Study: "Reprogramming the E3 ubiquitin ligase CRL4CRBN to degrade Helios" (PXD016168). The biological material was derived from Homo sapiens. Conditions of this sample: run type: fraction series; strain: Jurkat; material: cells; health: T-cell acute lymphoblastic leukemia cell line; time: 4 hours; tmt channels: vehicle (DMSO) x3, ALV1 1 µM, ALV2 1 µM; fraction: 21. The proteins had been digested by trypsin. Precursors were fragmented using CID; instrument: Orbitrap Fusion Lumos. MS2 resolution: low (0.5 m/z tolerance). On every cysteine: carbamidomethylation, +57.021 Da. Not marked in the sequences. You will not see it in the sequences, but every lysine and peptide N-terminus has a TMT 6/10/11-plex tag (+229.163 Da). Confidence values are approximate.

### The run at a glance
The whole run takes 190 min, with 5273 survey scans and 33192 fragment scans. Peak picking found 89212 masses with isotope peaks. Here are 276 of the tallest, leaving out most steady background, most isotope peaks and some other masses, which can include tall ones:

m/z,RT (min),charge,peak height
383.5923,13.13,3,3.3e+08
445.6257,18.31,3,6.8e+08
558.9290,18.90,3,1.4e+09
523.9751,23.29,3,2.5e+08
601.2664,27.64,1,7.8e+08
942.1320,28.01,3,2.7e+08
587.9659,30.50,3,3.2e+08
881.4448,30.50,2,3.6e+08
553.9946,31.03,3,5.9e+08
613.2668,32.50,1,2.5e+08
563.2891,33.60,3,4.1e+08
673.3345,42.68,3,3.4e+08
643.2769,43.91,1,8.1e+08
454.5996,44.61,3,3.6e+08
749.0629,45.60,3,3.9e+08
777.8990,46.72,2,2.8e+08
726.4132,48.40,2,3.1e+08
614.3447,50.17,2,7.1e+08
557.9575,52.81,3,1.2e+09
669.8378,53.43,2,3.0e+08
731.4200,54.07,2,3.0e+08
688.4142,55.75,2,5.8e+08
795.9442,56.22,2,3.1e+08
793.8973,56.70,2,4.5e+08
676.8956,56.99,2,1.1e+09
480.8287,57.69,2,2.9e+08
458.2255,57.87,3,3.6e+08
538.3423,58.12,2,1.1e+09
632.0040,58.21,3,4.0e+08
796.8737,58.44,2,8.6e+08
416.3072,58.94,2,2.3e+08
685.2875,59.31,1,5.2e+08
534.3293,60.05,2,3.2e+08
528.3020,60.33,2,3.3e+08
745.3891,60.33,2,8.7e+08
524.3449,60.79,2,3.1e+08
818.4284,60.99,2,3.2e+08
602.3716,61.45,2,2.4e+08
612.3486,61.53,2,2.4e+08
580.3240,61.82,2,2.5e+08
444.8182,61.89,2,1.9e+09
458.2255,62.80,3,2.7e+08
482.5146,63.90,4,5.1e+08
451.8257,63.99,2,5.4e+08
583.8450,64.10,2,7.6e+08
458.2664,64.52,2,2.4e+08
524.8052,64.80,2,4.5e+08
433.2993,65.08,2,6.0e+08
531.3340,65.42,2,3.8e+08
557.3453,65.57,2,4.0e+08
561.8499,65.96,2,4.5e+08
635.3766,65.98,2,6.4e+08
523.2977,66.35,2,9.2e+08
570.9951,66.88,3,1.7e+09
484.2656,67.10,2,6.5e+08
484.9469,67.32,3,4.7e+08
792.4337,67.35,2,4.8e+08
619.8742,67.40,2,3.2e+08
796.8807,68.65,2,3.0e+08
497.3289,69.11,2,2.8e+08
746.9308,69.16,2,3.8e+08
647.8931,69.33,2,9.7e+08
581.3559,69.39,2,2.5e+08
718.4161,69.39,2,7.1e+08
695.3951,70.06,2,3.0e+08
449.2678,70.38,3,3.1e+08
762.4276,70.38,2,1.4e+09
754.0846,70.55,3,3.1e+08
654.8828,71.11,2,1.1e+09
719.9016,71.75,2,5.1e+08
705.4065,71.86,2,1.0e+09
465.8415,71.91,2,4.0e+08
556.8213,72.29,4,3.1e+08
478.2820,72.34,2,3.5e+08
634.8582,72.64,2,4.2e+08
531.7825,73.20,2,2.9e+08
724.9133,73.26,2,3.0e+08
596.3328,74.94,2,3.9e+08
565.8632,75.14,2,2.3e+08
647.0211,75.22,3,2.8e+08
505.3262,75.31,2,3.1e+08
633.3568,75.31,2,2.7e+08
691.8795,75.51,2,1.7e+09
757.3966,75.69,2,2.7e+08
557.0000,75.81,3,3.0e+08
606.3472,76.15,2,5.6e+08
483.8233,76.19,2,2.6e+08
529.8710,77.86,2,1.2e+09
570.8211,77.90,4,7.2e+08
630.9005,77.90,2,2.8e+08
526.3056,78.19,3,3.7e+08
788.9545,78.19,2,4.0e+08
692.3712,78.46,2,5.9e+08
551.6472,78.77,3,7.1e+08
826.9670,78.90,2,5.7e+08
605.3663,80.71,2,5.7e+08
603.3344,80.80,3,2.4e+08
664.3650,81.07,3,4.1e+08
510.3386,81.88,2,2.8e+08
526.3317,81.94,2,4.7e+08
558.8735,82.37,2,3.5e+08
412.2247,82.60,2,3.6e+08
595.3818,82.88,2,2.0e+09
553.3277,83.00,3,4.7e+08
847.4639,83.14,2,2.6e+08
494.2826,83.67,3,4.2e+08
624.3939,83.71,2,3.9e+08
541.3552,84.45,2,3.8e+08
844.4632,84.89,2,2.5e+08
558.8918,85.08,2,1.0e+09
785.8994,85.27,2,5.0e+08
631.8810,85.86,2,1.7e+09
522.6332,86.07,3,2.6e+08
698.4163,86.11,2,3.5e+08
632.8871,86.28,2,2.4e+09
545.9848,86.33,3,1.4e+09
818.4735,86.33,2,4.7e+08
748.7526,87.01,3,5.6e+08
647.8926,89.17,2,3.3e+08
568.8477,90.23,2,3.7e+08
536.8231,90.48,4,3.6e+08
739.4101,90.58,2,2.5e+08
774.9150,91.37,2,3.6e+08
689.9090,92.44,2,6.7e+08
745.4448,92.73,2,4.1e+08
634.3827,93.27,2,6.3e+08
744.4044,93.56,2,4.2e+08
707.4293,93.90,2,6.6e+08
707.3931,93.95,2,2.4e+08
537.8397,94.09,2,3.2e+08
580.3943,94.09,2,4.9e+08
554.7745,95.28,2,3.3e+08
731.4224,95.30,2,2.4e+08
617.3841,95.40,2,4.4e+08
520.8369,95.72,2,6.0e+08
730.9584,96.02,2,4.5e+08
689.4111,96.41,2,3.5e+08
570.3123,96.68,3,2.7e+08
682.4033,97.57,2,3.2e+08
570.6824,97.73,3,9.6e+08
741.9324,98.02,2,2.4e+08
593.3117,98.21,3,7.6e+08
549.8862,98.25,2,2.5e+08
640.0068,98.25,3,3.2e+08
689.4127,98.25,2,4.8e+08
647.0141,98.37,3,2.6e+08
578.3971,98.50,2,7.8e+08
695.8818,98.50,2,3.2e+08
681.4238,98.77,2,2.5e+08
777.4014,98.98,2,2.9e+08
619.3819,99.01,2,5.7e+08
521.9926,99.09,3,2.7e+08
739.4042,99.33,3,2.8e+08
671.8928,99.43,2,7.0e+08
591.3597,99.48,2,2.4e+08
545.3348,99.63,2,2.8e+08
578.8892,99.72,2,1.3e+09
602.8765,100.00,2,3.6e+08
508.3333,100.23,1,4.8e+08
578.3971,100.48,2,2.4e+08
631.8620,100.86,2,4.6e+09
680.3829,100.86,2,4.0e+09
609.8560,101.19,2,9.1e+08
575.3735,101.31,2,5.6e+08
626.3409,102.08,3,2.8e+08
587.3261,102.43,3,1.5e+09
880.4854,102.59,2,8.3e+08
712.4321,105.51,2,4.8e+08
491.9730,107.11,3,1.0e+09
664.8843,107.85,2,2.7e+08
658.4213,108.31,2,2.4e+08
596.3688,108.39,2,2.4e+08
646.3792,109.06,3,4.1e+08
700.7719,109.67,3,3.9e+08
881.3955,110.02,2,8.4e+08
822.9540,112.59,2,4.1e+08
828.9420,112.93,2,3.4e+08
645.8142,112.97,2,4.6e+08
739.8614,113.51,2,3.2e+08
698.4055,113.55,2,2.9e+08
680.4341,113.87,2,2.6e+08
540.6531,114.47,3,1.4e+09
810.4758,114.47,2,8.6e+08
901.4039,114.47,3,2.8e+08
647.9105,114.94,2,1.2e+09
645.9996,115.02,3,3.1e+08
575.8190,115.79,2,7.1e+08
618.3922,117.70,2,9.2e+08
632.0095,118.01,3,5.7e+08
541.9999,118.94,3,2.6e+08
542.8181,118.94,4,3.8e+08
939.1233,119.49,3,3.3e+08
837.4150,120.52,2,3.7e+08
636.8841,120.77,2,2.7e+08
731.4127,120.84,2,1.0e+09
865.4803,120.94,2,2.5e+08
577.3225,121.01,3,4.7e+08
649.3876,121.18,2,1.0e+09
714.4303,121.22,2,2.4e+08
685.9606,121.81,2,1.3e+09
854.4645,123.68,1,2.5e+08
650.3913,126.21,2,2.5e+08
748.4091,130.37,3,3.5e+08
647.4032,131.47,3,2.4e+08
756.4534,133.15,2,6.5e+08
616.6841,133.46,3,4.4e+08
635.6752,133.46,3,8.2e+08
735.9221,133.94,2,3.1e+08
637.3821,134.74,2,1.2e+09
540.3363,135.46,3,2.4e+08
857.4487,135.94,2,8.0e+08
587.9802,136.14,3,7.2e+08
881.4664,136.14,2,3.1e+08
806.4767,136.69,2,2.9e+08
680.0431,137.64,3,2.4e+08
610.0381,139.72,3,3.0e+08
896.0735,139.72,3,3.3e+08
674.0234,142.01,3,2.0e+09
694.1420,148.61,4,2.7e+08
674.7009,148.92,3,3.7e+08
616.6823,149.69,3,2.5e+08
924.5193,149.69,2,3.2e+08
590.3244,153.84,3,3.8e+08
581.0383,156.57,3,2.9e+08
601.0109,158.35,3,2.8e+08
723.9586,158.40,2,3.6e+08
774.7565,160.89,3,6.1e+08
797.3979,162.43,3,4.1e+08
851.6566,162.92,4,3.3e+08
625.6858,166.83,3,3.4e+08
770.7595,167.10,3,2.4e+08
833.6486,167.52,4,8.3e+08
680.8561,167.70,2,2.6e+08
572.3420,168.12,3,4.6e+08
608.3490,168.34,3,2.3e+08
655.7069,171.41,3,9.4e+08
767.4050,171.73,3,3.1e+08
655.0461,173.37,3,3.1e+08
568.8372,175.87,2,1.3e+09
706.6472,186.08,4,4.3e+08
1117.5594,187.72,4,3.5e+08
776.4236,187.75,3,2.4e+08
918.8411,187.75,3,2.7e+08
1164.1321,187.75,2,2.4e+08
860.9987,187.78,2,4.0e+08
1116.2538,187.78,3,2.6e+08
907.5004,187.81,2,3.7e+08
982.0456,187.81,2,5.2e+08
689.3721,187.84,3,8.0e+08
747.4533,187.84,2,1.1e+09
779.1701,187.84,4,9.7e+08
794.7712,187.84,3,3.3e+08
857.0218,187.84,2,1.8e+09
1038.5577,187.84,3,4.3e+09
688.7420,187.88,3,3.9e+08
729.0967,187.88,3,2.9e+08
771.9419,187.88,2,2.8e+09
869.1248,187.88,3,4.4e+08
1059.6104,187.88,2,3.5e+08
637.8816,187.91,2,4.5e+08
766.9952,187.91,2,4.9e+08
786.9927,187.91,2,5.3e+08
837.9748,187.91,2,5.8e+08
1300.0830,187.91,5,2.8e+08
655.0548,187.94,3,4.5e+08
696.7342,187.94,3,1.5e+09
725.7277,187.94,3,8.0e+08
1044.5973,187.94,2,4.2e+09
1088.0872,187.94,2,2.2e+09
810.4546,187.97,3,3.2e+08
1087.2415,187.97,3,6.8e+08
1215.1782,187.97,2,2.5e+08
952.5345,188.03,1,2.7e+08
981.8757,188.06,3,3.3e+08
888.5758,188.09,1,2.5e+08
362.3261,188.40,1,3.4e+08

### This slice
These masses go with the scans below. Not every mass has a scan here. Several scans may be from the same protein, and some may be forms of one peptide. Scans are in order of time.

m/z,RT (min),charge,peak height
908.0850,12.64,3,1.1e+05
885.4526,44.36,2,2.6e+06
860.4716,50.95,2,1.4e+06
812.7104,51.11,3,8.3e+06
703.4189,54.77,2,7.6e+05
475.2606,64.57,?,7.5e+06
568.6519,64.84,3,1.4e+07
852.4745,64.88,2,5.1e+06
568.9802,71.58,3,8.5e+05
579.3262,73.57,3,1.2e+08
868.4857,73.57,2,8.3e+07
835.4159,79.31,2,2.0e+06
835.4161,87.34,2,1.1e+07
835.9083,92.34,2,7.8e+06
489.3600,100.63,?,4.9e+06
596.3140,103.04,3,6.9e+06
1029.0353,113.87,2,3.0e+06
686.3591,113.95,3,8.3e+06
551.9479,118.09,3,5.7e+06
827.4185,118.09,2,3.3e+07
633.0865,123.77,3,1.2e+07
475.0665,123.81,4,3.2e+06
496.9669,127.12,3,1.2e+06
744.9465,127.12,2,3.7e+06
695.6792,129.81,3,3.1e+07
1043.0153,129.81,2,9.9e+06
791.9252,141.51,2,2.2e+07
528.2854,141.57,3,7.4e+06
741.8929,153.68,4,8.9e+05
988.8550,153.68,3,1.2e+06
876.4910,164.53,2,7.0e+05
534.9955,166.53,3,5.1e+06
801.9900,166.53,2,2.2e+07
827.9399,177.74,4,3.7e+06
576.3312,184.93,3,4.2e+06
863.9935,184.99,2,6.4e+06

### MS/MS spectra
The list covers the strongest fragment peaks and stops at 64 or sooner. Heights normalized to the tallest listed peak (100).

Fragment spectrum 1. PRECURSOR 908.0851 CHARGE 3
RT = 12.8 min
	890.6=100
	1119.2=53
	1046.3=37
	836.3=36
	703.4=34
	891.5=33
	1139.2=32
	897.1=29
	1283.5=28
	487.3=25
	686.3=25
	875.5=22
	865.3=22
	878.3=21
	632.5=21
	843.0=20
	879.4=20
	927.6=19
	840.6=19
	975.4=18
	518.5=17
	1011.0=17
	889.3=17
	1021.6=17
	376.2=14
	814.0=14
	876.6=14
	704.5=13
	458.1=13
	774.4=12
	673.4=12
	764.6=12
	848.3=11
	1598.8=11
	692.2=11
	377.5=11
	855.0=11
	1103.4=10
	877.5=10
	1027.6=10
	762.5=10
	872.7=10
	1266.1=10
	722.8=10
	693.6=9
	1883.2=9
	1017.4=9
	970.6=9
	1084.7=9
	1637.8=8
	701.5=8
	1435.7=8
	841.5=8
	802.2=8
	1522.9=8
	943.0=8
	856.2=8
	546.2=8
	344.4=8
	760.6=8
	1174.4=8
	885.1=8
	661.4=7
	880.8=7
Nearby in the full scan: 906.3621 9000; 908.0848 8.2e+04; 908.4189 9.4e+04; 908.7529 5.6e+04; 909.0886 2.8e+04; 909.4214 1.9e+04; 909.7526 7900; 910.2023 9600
Ion assignments: 1046.3: b19²⁺, 703.4: y5, 487.3: b3, 632.5: y4, 927.6: y7, 840.6: y6, 975.4: y17²⁺, 518.5: y3, 889.3: y15²⁺ or b16-H2O²⁺, 376.2: y1, 704.5: y5+i, 774.4: b6, 673.4: b5, 855.0: b15²⁺, 1103.4: b20²⁺, 1637.8: b14, 701.5: y12²⁺, 1435.7: b12, 841.5: y6+i, 344.4: a2, 661.4: b11²⁺
Peptide: AADGETNGSCENSDASSHANAAK
Estimated confidence: very strong
Lower-ranked matches: none

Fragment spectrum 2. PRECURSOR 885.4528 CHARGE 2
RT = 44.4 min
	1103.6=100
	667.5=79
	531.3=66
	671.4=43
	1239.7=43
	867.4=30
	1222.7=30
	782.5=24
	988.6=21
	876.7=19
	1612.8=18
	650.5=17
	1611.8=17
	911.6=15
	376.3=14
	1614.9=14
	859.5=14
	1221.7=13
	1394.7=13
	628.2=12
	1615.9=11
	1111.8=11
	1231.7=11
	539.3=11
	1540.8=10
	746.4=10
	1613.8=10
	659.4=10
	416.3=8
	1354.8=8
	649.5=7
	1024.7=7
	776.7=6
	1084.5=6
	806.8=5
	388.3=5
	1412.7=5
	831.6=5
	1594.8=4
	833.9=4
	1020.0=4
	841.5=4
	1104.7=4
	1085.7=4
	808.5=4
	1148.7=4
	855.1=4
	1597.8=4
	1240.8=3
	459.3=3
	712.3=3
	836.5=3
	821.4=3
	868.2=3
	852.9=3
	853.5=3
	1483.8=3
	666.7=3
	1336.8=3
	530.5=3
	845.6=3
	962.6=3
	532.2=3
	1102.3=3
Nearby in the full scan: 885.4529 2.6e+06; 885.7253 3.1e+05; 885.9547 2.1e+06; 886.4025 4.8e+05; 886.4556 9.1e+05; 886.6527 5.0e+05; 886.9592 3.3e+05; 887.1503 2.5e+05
Ion assignments: 1103.6: b8, 667.5: y3, 531.3: b3, 1239.7: y8, 1222.7: y8-NH3, 782.5: y4, 988.6: b7, 876.7: precursor-H2O²⁺, 650.5: y3-NH3, 911.6: y5, 376.3: y1, 859.5: b6, 1221.7: y8-H2O, 1394.7: b10, 1111.8: y7, 1231.7: b9, 539.3: y2, 746.4: b5, 659.4: b4, 416.3: b2, 1354.8: y9, 649.5: y3-H2O, 1024.7: y6, 388.3: a2, 831.6: a6, 841.5: b6-H2O, 1104.7: b8+i, 1240.8: y8+i, 1483.8: y10, 1336.8: y9-H2O, 532.2: b3+i
Peptide: GEDQSIEDQYK
Estimated confidence: very strong
Lower-ranked matches: none

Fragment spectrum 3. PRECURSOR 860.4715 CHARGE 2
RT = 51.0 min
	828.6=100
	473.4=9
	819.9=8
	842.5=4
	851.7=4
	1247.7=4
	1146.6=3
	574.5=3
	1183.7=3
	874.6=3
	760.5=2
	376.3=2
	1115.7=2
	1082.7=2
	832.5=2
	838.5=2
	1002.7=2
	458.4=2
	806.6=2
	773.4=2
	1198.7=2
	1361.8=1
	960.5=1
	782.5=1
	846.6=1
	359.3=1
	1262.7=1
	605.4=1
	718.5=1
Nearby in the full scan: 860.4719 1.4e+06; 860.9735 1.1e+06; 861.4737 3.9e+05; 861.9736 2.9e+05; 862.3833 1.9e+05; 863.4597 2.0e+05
Ion assignments: 828.6: b5-H2O, 473.4: y2, 851.7: precursor-H2O²⁺, 1247.7: b9, 1146.6: b8, 574.5: y3, 874.6: y6, 760.5: y5, 376.3: y1, 458.4: b2, 960.5: b6, 605.4: b3
Peptide: EVM[Oxidation]LQNGETPK
Estimated confidence: very strong
Lower-ranked matches: none

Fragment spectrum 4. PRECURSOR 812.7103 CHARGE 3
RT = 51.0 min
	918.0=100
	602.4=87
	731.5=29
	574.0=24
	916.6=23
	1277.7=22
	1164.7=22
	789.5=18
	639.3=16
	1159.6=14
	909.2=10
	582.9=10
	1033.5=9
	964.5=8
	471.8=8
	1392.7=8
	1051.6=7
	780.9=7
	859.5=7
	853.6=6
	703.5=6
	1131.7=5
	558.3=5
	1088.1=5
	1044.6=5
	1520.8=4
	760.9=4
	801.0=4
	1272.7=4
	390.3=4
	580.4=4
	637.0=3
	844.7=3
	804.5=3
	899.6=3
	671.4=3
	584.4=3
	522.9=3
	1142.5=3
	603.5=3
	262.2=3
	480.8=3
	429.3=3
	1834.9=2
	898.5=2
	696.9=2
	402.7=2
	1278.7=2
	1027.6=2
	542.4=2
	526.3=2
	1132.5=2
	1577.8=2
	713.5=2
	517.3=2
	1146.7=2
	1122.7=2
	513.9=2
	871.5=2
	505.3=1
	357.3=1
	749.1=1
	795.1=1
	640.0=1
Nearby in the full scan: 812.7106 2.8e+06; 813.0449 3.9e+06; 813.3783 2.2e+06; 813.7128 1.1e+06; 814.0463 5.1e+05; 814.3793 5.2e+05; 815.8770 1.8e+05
Ion assignments: 918.0: b14²⁺, 602.4: y5, 731.5: y6, 916.6: y8, 1277.7: b9, 1164.7: b8, 789.5: b12²⁺, 639.3: b9²⁺, 1159.6: y10, 909.2: b14-H2O²⁺, 582.9: b8²⁺, 1033.5: b7-H2O, 964.5: b6, 1392.7: b10, 1051.6: b7, 859.5: y7, 853.6: b13²⁺, 703.5: b4, 1131.7: b18²⁺, 1088.1: b17²⁺, 1044.6: y9, 1520.8: b11, 760.9: b11²⁺, 1272.7: y11, 390.3: y3, 580.4: y10²⁺, 637.0: y11²⁺, 844.7: b13-H2O²⁺, 804.5: b5, 899.6: y8-NH3, 584.4: y5-H2O, 522.9: y9²⁺, 1142.5: y10-NH3, 603.5: y5+i, 262.2: y2, 1834.9: b14, 898.5: y8-H2O, 696.9: b10²⁺, 1278.7: b9+i, 1027.6: y9-NH3, 1577.8: b12, 505.3: y4
Peptide: QTDETCSLLDQGQEPDQSR
Estimated confidence: very strong
Lower-ranked matches: none

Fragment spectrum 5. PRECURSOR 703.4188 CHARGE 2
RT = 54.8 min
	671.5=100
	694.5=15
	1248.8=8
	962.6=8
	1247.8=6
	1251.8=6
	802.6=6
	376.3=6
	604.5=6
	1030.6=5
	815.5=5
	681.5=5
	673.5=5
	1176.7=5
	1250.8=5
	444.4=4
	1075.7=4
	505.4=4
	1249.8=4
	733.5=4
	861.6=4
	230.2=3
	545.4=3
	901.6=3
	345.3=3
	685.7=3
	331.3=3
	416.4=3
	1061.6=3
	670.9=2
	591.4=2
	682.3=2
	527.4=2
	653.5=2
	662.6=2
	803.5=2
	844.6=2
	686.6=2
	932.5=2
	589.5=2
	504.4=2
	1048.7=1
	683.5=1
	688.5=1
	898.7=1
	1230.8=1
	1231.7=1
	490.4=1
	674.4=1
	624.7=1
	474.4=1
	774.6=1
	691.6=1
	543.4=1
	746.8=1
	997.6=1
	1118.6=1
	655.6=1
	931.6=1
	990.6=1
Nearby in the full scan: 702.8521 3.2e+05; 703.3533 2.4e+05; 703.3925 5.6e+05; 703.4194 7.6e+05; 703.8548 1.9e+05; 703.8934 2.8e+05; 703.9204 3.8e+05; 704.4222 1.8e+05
Ion assignments: 694.5: precursor-H2O²⁺, 962.6: y6, 802.6: b5, 376.3: y1, 604.5: y3, 1030.6: b7, 673.5: b4, 444.4: b2, 1075.7: y7, 505.4: y2, 733.5: y4, 861.6: y5, 545.4: b3, 901.6: b6, 331.3: b1, 416.4: a2, 527.4: b3-H2O, 803.5: b5+i, 674.4: b4+i
Peptide: TLTQEVEK
Estimated confidence: very strong
Lower-ranked matches: none

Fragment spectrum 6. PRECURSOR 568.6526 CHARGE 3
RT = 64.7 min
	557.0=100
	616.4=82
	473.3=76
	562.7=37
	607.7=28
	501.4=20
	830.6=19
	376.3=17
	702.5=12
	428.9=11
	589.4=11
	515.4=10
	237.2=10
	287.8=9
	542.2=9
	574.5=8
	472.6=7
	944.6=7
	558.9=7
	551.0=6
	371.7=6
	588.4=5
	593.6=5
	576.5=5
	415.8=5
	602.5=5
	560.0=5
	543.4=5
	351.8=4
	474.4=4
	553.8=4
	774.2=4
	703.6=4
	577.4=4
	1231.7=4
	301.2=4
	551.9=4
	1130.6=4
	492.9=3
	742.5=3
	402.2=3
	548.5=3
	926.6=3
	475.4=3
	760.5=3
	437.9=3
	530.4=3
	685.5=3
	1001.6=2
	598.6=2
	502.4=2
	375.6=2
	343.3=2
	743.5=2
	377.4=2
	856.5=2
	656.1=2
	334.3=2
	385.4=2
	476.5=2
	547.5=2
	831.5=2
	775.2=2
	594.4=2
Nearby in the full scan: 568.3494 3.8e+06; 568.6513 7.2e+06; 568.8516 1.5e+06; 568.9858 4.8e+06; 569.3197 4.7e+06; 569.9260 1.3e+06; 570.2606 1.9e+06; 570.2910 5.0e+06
Relative to scan 3, the neutral mass is about 15.99 Da lighter. Recurring here: that scan's y1, y2, y3 and y5. Shifted by that mass: that scan's b3 to 589.4, b6 to 944.6, b8 to 1130.6, b9 to 1231.7.
Ion assignments: 557.0: b8-H2O²⁺, 616.4: b9²⁺, 473.3: y2, 562.7: precursor-H2O³⁺, 607.7: b9-H2O²⁺, 501.4: b7²⁺, 830.6: b5, 376.3: y1, 702.5: b4, 428.9: y6-H2O²⁺, 589.4: b3, 237.2: y2²⁺, 287.8: y3²⁺, 574.5: y3, 944.6: b6, 415.8: b5²⁺, 474.4: y2+i, 1231.7: b9, 1130.6: b8, 742.5: y5-H2O, 760.5: y5, 437.9: y6²⁺, 1001.6: b7, 377.4: y1+i, 856.5: y6-H2O, 831.5: b5+i
Peptide: EVMLQNGETPK
Estimated confidence: very strong
Lower-ranked matches: none

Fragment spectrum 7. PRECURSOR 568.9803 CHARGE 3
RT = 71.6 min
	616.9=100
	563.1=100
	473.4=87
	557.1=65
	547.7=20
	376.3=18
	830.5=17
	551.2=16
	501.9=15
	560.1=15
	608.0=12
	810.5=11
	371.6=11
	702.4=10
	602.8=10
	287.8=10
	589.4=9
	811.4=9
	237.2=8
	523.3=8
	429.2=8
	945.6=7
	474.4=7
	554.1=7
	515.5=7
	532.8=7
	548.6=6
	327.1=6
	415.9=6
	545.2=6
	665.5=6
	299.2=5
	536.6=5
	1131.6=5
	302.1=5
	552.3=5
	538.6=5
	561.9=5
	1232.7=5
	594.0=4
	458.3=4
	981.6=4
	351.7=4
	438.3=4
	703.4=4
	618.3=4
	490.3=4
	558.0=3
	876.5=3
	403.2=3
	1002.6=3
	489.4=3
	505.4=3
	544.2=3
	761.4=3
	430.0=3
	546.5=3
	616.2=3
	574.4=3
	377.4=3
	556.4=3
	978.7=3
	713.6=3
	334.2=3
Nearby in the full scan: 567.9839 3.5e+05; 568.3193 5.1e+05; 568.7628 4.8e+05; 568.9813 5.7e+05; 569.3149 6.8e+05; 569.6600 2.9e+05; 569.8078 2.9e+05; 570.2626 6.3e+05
Relative to scan 6, the neutral mass is about 0.98 Da heavier. Recurring here: that scan's b7²⁺, b9²⁺, y1, y2, y2²⁺, y3, y3²⁺ and y6²⁺.
Ion assignments: 616.9: b9²⁺, 563.1: precursor-H2O³⁺, 473.4: y2, 557.1: b8-H2O²⁺, 376.3: y1, 830.5: b5, 501.9: b7²⁺, 608.0: b9-H2O²⁺, 702.4: b4, 287.8: y3²⁺, 589.4: b3, 237.2: y2²⁺, 945.6: b6, 474.4: y2+i, 415.9: b5²⁺, 1131.6: b8, 1232.7: b9, 458.3: b2, 438.3: y6²⁺, 1002.6: b7, 574.4: y3, 377.4: y1+i, 556.4: y3-H2O
Peptide: EVMLQN[Deamidated]GETPK
Estimated confidence: very strong
Lower-ranked matches: none

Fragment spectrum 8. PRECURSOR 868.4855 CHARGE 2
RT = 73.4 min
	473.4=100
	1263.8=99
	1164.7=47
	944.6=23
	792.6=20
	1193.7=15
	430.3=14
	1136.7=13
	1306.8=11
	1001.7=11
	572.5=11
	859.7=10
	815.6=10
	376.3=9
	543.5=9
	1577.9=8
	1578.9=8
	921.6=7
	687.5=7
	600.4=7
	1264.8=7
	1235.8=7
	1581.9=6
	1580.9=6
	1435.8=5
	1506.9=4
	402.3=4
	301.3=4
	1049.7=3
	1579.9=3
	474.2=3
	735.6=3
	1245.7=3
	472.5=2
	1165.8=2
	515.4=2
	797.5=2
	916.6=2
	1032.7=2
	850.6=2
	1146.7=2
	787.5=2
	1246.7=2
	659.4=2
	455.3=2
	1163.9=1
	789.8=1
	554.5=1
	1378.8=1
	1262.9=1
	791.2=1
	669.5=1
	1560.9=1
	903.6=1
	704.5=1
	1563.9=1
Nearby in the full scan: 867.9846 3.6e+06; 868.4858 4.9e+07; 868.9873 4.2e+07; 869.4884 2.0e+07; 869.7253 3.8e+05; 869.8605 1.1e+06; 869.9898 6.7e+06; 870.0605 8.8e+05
Ion assignments: 473.4: y2, 1263.8: b10, 1164.7: b9, 944.6: b7, 792.6: y5, 1193.7: y9, 430.3: b2, 1136.7: y8, 1306.8: y10, 1001.7: b8, 572.5: y3, 859.7: precursor-H2O²⁺, 815.6: b6, 376.3: y1, 543.5: b3, 921.6: y6, 687.5: b5, 600.4: b4, 1264.8: b10+i, 1235.8: a10, 1435.8: y11, 402.3: a2, 301.3: b1, 1049.7: y7, 474.2: y2+i, 735.6: y4, 1245.7: b10-H2O, 1165.8: b9+i, 515.4: a3, 797.5: b6-H2O, 1146.7: b9-H2O, 554.5: y3-H2O, 669.5: b5-H2O, 903.6: y6-H2O
Peptide: AELGSQEGYVPK
Estimated confidence: very strong
Lower-ranked matches: none

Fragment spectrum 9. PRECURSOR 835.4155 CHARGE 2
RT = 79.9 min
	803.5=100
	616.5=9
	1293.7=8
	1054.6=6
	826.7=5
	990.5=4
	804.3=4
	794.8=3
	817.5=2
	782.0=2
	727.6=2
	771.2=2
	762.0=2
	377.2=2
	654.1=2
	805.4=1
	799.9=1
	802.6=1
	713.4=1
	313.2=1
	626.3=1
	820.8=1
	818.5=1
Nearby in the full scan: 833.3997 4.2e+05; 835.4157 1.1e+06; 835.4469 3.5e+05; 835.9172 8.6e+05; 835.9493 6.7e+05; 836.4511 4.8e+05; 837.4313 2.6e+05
Ion assignments: 616.5: y6, 1293.7: y12, 1054.6: b7, 826.7: precursor-H2O²⁺, 377.2: b1
Peptide: M[Oxidation]PNGMYDGSALIR
Estimated confidence: weak
Lower-ranked matches: none

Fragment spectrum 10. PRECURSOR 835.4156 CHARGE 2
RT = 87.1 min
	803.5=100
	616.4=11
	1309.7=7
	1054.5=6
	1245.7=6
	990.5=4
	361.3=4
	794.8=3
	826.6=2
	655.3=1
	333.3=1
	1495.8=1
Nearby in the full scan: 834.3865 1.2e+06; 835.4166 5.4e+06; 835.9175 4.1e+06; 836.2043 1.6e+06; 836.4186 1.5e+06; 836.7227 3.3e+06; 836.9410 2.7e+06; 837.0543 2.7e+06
Ion assignments: 616.4: y6, 1309.7: y12, 1054.5: b7, 361.3: b1, 333.3: a1, 1495.8: b12
Peptide: MPNGM[Oxidation]YDGSALIR
Estimated confidence: strong
Lower-ranked matches: none

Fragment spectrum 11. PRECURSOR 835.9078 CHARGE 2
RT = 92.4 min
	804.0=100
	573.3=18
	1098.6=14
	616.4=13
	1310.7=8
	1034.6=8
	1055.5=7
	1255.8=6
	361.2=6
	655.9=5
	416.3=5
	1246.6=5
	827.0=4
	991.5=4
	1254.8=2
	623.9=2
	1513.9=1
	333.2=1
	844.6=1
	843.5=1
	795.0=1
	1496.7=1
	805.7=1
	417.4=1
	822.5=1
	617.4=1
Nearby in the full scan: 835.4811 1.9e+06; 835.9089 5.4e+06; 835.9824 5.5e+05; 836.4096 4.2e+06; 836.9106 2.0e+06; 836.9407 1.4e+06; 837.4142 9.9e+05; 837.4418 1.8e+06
Ion assignments: 573.3: b3, 1098.6: y10, 616.4: y6, 1310.7: y12, 1055.5: b7, 361.2: b1, 655.9: y12²⁺, 827.0: precursor-H2O²⁺, 333.2: a1, 1496.7: b12, 617.4: y6+i
Peptide: MPN[Deamidated]GM[Oxidation]YDGSALIR
Estimated confidence: moderate
Lower-ranked matches: none

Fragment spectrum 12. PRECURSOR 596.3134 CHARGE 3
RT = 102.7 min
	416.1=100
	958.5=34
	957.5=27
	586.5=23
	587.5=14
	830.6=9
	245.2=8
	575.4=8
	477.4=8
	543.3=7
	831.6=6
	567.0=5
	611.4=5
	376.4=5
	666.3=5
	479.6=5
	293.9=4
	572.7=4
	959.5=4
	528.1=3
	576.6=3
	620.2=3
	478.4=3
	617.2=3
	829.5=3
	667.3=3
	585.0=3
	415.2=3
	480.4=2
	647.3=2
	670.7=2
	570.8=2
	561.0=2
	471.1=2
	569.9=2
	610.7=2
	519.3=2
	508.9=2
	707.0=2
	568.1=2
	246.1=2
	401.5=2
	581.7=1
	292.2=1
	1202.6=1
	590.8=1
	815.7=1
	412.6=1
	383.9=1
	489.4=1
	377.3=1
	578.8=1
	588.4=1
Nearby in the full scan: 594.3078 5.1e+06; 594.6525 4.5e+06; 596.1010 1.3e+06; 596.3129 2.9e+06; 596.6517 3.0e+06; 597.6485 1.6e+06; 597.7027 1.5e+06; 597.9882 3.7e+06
Ion assignments: 416.1: y5²⁺, 958.5: y6, 957.5: b5, 586.5: y3, 830.6: y5, 245.2: y2²⁺, 831.6: y5+i, 376.4: y1, 666.3: b3, 293.9: y3²⁺, 959.5: y6+i, 829.5: b4, 667.3: b3+i, 519.3: b2, 377.3: y1+i
Peptide: ECFYQPM[Oxidation]PLK
Estimated confidence: very strong
Lower-ranked matches: none

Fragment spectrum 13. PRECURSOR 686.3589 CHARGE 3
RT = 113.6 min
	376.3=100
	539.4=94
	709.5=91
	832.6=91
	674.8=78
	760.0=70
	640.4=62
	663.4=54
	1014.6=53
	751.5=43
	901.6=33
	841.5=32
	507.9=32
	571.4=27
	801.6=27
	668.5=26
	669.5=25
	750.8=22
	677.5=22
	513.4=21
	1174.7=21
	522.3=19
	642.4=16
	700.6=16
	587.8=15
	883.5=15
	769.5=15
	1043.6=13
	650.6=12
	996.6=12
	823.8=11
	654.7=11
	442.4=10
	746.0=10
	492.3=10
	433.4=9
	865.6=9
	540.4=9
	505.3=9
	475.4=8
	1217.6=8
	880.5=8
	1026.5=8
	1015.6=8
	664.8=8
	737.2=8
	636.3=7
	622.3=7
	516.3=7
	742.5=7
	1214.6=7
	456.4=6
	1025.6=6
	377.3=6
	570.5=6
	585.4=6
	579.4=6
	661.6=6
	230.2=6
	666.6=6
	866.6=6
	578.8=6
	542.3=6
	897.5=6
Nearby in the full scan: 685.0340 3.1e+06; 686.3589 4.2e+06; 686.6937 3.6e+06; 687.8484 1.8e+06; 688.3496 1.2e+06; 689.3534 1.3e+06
Ion assignments: 376.3: y1, 539.4: y2, 709.5: b10²⁺, 832.6: b12-H2O²⁺, 760.0: b11²⁺, 640.4: y3, 1014.6: b7, 901.6: b6, 841.5: b12²⁺, 507.9: b7²⁺, 801.6: y11²⁺, 513.4: y6-H2O²⁺, 1174.7: b8, 522.3: y6²⁺ or y2-NH3, 700.6: b4 or b10-H2O²⁺, 587.8: b8²⁺, 883.5: y5, 769.5: y4, 1043.6: y6, 996.6: b7-H2O, 442.4: y5²⁺ or b6-H2O²⁺, 865.6: y5-H2O, 540.4: y2+i, 1026.5: y6-NH3, 1015.6: b7+i, 737.2: y10²⁺, 456.4: b2, 1025.6: y6-H2O, 377.3: y1+i, 585.4: b3
Peptide: LLEDSNICNETYK
Estimated confidence: very strong
Lower-ranked matches: none

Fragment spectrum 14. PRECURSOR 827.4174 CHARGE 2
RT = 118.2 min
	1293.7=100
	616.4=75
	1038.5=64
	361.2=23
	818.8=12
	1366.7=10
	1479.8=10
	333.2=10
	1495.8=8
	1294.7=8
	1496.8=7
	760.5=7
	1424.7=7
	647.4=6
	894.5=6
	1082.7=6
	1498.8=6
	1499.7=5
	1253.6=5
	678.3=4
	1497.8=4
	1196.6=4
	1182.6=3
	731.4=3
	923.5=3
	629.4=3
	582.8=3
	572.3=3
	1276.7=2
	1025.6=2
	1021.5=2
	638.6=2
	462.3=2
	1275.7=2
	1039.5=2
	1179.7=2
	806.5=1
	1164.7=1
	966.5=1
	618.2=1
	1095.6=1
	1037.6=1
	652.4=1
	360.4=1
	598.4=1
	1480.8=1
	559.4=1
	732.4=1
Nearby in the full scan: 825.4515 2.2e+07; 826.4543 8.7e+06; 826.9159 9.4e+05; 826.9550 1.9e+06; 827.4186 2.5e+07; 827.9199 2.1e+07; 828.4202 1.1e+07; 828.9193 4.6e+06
Against scan 10, the neutral mass is about 16.00 Da lighter. The peaks in common include scan 10's b1 and y6. Shifted by that mass: that scan's b7 to 1038.5, b12 to 1479.8, y12 to 1293.7.
Ion assignments: 1293.7: y12, 616.4: y6, 1038.5: b7, 361.2: b1, 818.8: precursor-H2O²⁺, 1366.7: b11, 1479.8: b12, 333.2: a1, 1294.7: y12+i, 760.5: b5, 647.4: y12²⁺, 894.5: y8, 1082.7: y10, 1253.6: b10, 1196.6: y11, 1182.6: b9, 731.4: y7, 923.5: b6, 629.4: b4, 572.3: b3, 1276.7: y12-NH3, 1025.6: y9, 1021.5: b7-NH3, 1275.7: y12-H2O, 1039.5: b7+i, 1095.6: b8, 598.4: y6-H2O, 1480.8: b12+i, 559.4: y5
Peptide: MPNGMYDGSALIR
Estimated confidence: very strong
Lower-ranked matches: none

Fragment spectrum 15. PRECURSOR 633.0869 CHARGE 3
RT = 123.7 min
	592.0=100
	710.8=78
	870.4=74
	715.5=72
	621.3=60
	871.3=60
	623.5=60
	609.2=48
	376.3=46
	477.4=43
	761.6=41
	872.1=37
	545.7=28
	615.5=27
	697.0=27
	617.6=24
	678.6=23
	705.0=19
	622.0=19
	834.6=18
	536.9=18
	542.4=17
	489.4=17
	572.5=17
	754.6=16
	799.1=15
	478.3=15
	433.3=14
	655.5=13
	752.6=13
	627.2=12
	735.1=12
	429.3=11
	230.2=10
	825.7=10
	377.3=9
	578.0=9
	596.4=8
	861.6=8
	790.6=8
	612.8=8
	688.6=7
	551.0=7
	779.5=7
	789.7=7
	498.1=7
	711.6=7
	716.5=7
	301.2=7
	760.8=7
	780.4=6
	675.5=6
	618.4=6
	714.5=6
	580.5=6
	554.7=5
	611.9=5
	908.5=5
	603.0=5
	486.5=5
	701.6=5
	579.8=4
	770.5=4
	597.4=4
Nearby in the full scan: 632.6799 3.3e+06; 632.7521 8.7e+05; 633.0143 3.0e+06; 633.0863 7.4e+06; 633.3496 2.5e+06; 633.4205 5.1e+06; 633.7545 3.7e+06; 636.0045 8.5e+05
Ion assignments: 592.0: b7²⁺, 715.5: y4, 376.3: y1, 761.6: b10²⁺, 678.6: y8²⁺, 705.0: b9²⁺, 622.0: y7²⁺, 536.9: y5²⁺, 542.4: b3, 489.4: y2, 572.5: y6²⁺, 754.6: b5, 799.1: y10²⁺, 655.5: b4, 752.6: b10-H2O²⁺, 627.2: precursor-H2O³⁺, 735.1: y9²⁺, 429.3: b2, 825.7: b6, 377.3: y1+i, 716.5: y4+i, 301.2: b1
Peptide: AQILVAKPELK
Estimated confidence: very strong
Lower-ranked matches: none

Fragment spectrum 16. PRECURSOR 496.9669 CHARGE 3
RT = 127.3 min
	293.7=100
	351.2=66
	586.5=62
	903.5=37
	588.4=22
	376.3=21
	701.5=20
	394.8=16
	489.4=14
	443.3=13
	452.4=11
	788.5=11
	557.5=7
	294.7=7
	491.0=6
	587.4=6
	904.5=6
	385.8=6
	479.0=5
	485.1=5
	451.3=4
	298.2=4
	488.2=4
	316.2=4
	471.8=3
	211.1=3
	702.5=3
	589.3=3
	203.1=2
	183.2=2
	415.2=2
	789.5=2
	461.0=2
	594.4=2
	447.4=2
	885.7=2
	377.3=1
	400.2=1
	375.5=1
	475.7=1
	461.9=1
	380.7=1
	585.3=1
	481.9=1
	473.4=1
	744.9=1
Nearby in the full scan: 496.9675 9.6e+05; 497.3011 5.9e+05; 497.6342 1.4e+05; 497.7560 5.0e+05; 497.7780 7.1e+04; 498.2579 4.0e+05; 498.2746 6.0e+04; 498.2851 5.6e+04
Ion assignments: 293.7: y3²⁺, 351.2: y4²⁺ or b4²⁺, 586.5: y3, 903.5: b6, 588.4: b3, 376.3: y1, 701.5: y4 or b4, 394.8: y5²⁺ or b5²⁺, 489.4: y2, 443.3: b6-H2O²⁺, 452.4: b6²⁺, 788.5: y5 or b5, 557.5: b8²⁺, 491.0: precursor-H2O³⁺, 587.4: y3+i, 904.5: b6+i, 451.3: y6²⁺, 589.3: b3+i, 377.3: y1+i
Peptide: CVVLSDPLK
Estimated confidence: very strong
Lower-ranked matches: none

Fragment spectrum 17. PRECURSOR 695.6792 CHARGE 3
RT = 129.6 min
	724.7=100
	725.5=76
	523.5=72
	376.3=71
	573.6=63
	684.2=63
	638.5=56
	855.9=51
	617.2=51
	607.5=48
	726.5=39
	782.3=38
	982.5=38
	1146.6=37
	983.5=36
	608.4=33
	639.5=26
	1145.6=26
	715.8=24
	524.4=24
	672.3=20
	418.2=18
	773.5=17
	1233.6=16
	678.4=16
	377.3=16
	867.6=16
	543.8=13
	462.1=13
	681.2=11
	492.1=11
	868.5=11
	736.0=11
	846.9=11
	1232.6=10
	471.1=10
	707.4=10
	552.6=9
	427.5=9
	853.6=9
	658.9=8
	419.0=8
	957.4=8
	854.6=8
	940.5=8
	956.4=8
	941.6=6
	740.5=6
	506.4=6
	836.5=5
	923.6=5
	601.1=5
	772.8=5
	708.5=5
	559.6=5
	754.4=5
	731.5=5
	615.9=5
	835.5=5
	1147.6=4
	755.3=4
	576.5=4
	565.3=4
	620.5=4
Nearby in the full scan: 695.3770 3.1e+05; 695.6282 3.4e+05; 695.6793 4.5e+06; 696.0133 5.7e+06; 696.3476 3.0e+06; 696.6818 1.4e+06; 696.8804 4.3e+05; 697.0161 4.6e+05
Ion assignments: 724.7: b10²⁺, 725.5: y4, 523.5: y2, 376.3: y1, 573.6: b7²⁺, 638.5: y3, 617.2: b8²⁺, 607.5: b3, 726.5: y4+i, 782.3: b11²⁺, 982.5: b6, 639.5: y3+i, 1145.6: b7, 524.4: y2+i, 377.3: y1+i, 867.6: b5, 681.2: b9²⁺, 492.1: b6²⁺, 868.5: b5+i, 1232.6: b8, 471.1: y6²⁺, 707.4: y4-H2O, 552.6: y7²⁺, 427.5: y5²⁺, 853.6: y5, 940.5: y6, 836.5: y5-NH3, 923.6: y6-NH3, 772.8: b11-H2O²⁺, 835.5: y5-H2O, 620.5: y3-H2O
Peptide: EFTPYDYSQSDFK
Estimated confidence: very strong
Lower-ranked matches: none

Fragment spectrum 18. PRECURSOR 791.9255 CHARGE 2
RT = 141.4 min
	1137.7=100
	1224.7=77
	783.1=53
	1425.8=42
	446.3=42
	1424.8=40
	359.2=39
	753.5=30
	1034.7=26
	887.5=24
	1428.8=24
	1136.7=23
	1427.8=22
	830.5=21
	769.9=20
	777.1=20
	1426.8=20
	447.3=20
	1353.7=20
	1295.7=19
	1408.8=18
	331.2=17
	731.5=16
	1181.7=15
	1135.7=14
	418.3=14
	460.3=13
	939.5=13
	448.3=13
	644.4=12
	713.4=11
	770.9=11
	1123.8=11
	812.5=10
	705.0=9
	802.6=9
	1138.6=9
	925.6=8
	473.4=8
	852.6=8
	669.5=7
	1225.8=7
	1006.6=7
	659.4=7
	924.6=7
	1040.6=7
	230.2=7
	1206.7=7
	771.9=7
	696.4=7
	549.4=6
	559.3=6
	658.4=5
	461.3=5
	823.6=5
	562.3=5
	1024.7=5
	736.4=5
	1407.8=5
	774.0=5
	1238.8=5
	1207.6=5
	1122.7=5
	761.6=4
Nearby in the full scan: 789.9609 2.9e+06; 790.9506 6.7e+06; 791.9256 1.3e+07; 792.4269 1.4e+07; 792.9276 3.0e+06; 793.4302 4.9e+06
Ion assignments: 1137.7: y10, 1224.7: y11, 783.1: precursor-H2O²⁺, 446.3: b2, 359.2: b1, 753.5: y6, 1034.7: b8, 887.5: b7, 830.5: b6, 1295.7: b10, 1408.8: b11, 331.2: a1, 731.5: b5, 1181.7: b9, 418.3: a2, 939.5: y8, 644.4: b4, 713.4: b5-H2O, 812.5: b6-H2O, 1138.6: y10+i, 852.6: y7, 1225.8: y11+i, 1006.6: a8, 1040.6: y9, 1206.7: y11-H2O, 696.4: y5, 549.4: y4, 736.4: y6-NH3
Peptide: ESPTSVGFFNLR
Estimated confidence: very strong
Lower-ranked matches: none

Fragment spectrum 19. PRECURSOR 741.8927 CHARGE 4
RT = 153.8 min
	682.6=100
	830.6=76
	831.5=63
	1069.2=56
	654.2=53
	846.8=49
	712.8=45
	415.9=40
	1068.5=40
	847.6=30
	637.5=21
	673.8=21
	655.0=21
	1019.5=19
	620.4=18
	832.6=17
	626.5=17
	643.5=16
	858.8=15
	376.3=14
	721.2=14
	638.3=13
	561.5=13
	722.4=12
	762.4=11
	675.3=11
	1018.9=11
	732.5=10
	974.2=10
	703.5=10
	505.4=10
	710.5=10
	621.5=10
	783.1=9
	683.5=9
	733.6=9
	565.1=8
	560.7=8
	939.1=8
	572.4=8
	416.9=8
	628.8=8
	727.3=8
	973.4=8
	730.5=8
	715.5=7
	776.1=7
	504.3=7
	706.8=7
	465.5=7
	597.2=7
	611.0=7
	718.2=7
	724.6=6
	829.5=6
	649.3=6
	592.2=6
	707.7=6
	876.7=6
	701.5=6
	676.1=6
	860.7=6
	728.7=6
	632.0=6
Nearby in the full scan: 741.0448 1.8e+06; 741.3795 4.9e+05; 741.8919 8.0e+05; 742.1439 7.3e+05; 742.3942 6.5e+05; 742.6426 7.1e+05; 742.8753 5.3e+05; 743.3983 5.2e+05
Ion assignments: 830.6: y5, 654.2: b9²⁺, 846.8: b12²⁺, 415.9: y5²⁺, 1068.5: b16²⁺, 637.5: y9²⁺, 620.4: y3, 376.3: y1, 1018.9: b15²⁺, 505.4: y2, 621.5: y3+i, 715.5: y4-H2O, 504.3: b7²⁺, 465.5: y6²⁺, 701.5: y10²⁺
Peptide: TGLQHQIIWPCQPSCVPLDEK
Estimated confidence: very strong
Lower-ranked matches: none

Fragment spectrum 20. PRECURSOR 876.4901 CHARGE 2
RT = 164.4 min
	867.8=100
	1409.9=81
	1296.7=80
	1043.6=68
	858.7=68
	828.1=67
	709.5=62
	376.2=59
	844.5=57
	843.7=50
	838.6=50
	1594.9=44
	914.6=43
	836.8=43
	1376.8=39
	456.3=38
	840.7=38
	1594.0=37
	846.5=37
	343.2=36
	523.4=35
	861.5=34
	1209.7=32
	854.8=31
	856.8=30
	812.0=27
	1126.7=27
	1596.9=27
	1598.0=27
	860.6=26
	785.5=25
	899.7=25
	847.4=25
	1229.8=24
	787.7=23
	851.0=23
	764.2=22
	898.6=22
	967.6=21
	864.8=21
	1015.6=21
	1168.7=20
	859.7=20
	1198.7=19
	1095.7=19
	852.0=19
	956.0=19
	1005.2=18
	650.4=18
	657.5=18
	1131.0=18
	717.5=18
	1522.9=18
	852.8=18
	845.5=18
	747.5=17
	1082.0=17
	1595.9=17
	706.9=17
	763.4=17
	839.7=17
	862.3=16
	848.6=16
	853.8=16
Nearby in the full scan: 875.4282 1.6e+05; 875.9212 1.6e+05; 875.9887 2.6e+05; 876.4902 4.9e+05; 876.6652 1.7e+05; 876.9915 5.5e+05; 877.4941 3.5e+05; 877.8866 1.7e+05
Ion assignments: 867.8: precursor-H2O²⁺, 1409.9: y9, 1296.7: y8, 1043.6: b7, 709.5: y3, 376.2: y1, 838.6: y4, 914.6: b6, 1376.8: b9, 456.3: b2, 343.2: b1, 523.4: y2, 1209.7: y7, 785.5: b5, 1229.8: b8, 967.6: y5, 1015.6: a7, 1095.7: y6, 657.5: b4, 839.7: y4+i
Peptide: ILSNQEEWFK
Estimated confidence: very strong
Lower-ranked matches: none

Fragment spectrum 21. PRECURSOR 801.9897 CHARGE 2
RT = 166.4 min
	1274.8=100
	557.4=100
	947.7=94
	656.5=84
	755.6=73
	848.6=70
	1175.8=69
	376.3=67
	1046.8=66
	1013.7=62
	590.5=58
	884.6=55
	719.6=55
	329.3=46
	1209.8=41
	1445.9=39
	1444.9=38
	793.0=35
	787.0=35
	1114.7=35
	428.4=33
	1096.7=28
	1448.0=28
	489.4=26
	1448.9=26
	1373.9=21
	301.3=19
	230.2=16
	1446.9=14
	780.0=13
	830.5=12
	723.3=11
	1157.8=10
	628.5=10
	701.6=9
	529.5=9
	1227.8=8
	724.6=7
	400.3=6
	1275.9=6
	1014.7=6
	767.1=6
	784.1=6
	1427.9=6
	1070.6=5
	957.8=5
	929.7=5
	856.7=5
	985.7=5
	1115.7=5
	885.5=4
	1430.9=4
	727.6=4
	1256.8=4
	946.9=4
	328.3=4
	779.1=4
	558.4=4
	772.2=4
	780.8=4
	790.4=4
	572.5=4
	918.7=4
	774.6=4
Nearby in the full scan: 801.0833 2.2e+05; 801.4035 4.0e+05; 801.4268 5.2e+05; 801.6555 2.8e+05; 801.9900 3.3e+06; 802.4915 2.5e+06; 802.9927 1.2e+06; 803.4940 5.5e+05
Ion assignments: 1274.8: y9, 557.4: b3, 947.7: y6, 656.5: b4, 755.6: b5, 848.6: y5, 1175.8: y8, 376.3: y1, 1046.8: y7, 1013.7: b7, 590.5: y3, 884.6: b6, 719.6: y4, 329.3: b1, 1209.8: b9-H2O, 793.0: precursor-H2O²⁺, 1114.7: b8, 428.4: b2, 1096.7: b8-H2O, 489.4: y2, 301.3: a1, 830.5: y5-H2O, 1157.8: y8-H2O, 628.5: a4, 701.6: y4-H2O, 529.5: a3, 1227.8: b9, 400.3: a2, 1275.9: y9+i, 1014.7: b7+i, 929.7: y6-H2O, 856.7: a6, 985.7: a7, 1115.7: b8+i, 885.5: b6+i, 727.6: a5, 1256.8: y9-H2O, 558.4: b3+i, 572.5: y3-H2O
Peptide: VVEVVEETIK
Estimated confidence: very strong
Lower-ranked matches: none

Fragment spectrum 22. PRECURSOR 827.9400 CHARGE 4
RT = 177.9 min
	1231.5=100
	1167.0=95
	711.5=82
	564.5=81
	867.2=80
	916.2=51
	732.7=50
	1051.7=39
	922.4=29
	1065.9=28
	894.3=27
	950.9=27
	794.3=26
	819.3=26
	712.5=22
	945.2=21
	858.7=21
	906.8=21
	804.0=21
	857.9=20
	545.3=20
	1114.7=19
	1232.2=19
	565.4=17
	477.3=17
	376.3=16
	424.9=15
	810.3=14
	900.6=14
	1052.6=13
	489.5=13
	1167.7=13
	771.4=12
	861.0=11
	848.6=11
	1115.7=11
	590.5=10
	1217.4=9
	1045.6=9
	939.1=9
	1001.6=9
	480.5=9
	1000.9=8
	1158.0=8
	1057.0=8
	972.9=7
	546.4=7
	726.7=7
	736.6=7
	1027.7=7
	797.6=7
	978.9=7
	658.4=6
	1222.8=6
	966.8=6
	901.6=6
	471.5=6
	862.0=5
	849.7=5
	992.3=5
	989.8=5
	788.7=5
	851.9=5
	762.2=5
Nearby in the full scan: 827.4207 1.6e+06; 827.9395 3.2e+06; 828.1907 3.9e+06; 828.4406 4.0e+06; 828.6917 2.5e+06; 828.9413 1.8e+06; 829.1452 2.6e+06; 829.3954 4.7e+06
Ion assignments: 1231.5: b18²⁺, 1167.0: b17²⁺, 711.5: y4, 564.5: y3, 867.2: b19³⁺, 916.2: b20³⁺, 732.7: y15³⁺, 922.4: y20³⁺, 1065.9: b15²⁺, 894.3: b12²⁺, 950.9: b13²⁺, 794.3: b10²⁺, 712.5: y4+i, 945.2: b21³⁺, 858.7: b11²⁺, 804.0: y17³⁺, 545.3: b3, 1114.7: b8, 565.4: y3+i, 477.3: y2, 376.3: y1, 424.9: y5²⁺, 900.6: b6, 489.5: y6²⁺, 848.6: y5, 1115.7: b8+i, 590.5: y8²⁺, 736.6: b9²⁺, 797.6: y12²⁺, 658.4: b4, 901.6: b6+i, 992.3: b14-H2O²⁺, 762.2: y11²⁺
Peptide: LSDLLEVDKDEALTESDEHFSTK
Estimated confidence: very strong
Lower-ranked matches: none

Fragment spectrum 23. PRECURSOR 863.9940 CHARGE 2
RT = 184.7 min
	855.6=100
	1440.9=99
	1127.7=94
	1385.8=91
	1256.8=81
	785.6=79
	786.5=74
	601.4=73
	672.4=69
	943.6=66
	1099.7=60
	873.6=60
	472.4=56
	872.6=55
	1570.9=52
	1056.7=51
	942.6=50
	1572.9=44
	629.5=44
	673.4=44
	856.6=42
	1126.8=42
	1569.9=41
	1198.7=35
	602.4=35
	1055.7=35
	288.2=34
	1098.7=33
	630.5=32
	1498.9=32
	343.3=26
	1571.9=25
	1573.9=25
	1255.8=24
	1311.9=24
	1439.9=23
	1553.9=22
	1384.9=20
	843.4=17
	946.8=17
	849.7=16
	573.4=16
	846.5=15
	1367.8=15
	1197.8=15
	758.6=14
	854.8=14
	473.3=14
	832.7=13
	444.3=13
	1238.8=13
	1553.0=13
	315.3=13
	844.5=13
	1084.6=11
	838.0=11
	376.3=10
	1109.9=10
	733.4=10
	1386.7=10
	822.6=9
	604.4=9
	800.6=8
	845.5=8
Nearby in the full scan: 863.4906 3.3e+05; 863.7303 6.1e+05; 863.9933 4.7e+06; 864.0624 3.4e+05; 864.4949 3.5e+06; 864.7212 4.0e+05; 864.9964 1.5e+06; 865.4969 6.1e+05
Ion assignments: 855.6: y7, 785.6: b5, 601.4: b3, 672.4: b4, 472.4: b2, 872.6: b6, 942.6: y8, 629.5: y5, 856.6: y7+i, 1126.8: y10, 602.4: b3+i, 1055.7: y9, 288.2: y2, 1098.7: b8, 343.3: b1, 1255.8: y11, 1439.9: b11, 1384.9: y12, 573.4: a3, 1367.8: y12-NH3, 1197.8: b9, 758.6: y6, 473.3: b2+i, 444.3: a2, 1238.8: y11-NH3, 1553.0: b12, 315.3: a1
Peptide: LEEALSPEVLELR
Estimated confidence: very strong
Lower-ranked matches: none

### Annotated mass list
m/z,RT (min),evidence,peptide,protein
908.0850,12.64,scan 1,AADGETNGSCENSDASSHANAAK,EHMT1
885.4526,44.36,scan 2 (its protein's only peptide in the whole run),GEDQSIEDQYK,ZNF124 (rests on one peptide)
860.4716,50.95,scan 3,EVM[Oxidation]LQNGETPK,CHD4
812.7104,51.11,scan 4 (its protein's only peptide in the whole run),QTDETCSLLDQGQEPDQSR,CEP85L (rests on one peptide)
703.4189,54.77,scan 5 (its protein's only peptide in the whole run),TLTQEVEK,ELF1 (rests on one peptide)
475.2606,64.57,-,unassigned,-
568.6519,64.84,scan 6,EVMLQNGETPK,CHD4
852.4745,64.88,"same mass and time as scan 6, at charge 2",EVMLQNGETPK,CHD4
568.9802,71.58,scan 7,EVMLQN[Deamidated]GETPK,CHD4
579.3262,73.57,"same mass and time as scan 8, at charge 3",AELGSQEGYVPK,GRAP2
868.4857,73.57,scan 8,AELGSQEGYVPK,GRAP2
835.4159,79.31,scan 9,M[Oxidation]PNGMYDGSALIR (uncertain),"CHD4, if the peptide is right"
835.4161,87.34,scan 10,MPNGM[Oxidation]YDGSALIR,CHD4
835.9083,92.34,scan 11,MPN[Deamidated]GM[Oxidation]YDGSALIR (uncertain),"CHD4, if the peptide is right"
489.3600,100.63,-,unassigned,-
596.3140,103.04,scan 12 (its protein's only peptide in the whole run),ECFYQPM[Oxidation]PLK,TMED5 (rests on one peptide)
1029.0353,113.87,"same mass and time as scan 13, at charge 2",LLEDSNICNETYK,ARPP21
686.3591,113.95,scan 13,LLEDSNICNETYK,ARPP21
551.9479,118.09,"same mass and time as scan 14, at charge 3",MPNGMYDGSALIR,CHD4
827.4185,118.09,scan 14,MPNGMYDGSALIR,CHD4
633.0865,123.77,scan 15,AQILVAKPELK,CBX2
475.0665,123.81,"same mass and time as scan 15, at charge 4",AQILVAKPELK,CBX2
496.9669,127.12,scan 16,CVVLSDPLK,TRAPPC10
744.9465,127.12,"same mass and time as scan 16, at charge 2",CVVLSDPLK,TRAPPC10
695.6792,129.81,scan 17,EFTPYDYSQSDFK,EXOSC10
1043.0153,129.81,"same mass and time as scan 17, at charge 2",EFTPYDYSQSDFK,EXOSC10
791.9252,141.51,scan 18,ESPTSVGFFNLR,CBX2
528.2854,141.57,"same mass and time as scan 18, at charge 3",ESPTSVGFFNLR,CBX2
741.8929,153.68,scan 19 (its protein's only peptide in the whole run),TGLQHQIIWPCQPSCVPLDEK,ARSB (rests on one peptide)
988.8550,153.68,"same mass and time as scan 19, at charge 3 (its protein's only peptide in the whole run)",TGLQHQIIWPCQPSCVPLDEK,ARSB (rests on one peptide)
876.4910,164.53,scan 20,ILSNQEEWFK,GRAP2
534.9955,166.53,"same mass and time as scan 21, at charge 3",VVEVVEETIK,CDKAL1
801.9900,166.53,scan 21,VVEVVEETIK,CDKAL1
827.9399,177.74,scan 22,LSDLLEVDKDEALTESDEHFSTK,TRAPPC10
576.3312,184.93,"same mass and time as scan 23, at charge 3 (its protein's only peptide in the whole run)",LEEALSPEVLELR,BOLA1 (rests on one peptide)
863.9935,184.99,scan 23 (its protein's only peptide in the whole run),LEEALSPEVLELR,BOLA1 (rests on one peptide)

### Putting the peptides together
- Scans 3, 6, 7, 10 and 14: 2 peptides of Chromodomain-helicase-DNA-binding protein 4 (CHD4, Q14839). These scans cover residues 1035-1047 and 1671-1681 of its 1912 residues. Scans 9 and 11 may belong here too.
- Scans 8 and 20: 2 peptides of GRB2-related adapter protein 2 (GRAP2, O75791). These scans cover residues 27-48 of its 330 residues.
- Scans 15 and 18: 2 peptides of Chromobox protein homolog 2 (CBX2, Q14781). These scans cover residues 147-157 and 519-530 of its 532 residues.
- Scans 16 and 22: 2 peptides of Trafficking protein particle complex subunit 10 (TRAPPC10, P48553). These scans cover residues 162-170 and 1089-1111 of its 1259 residues.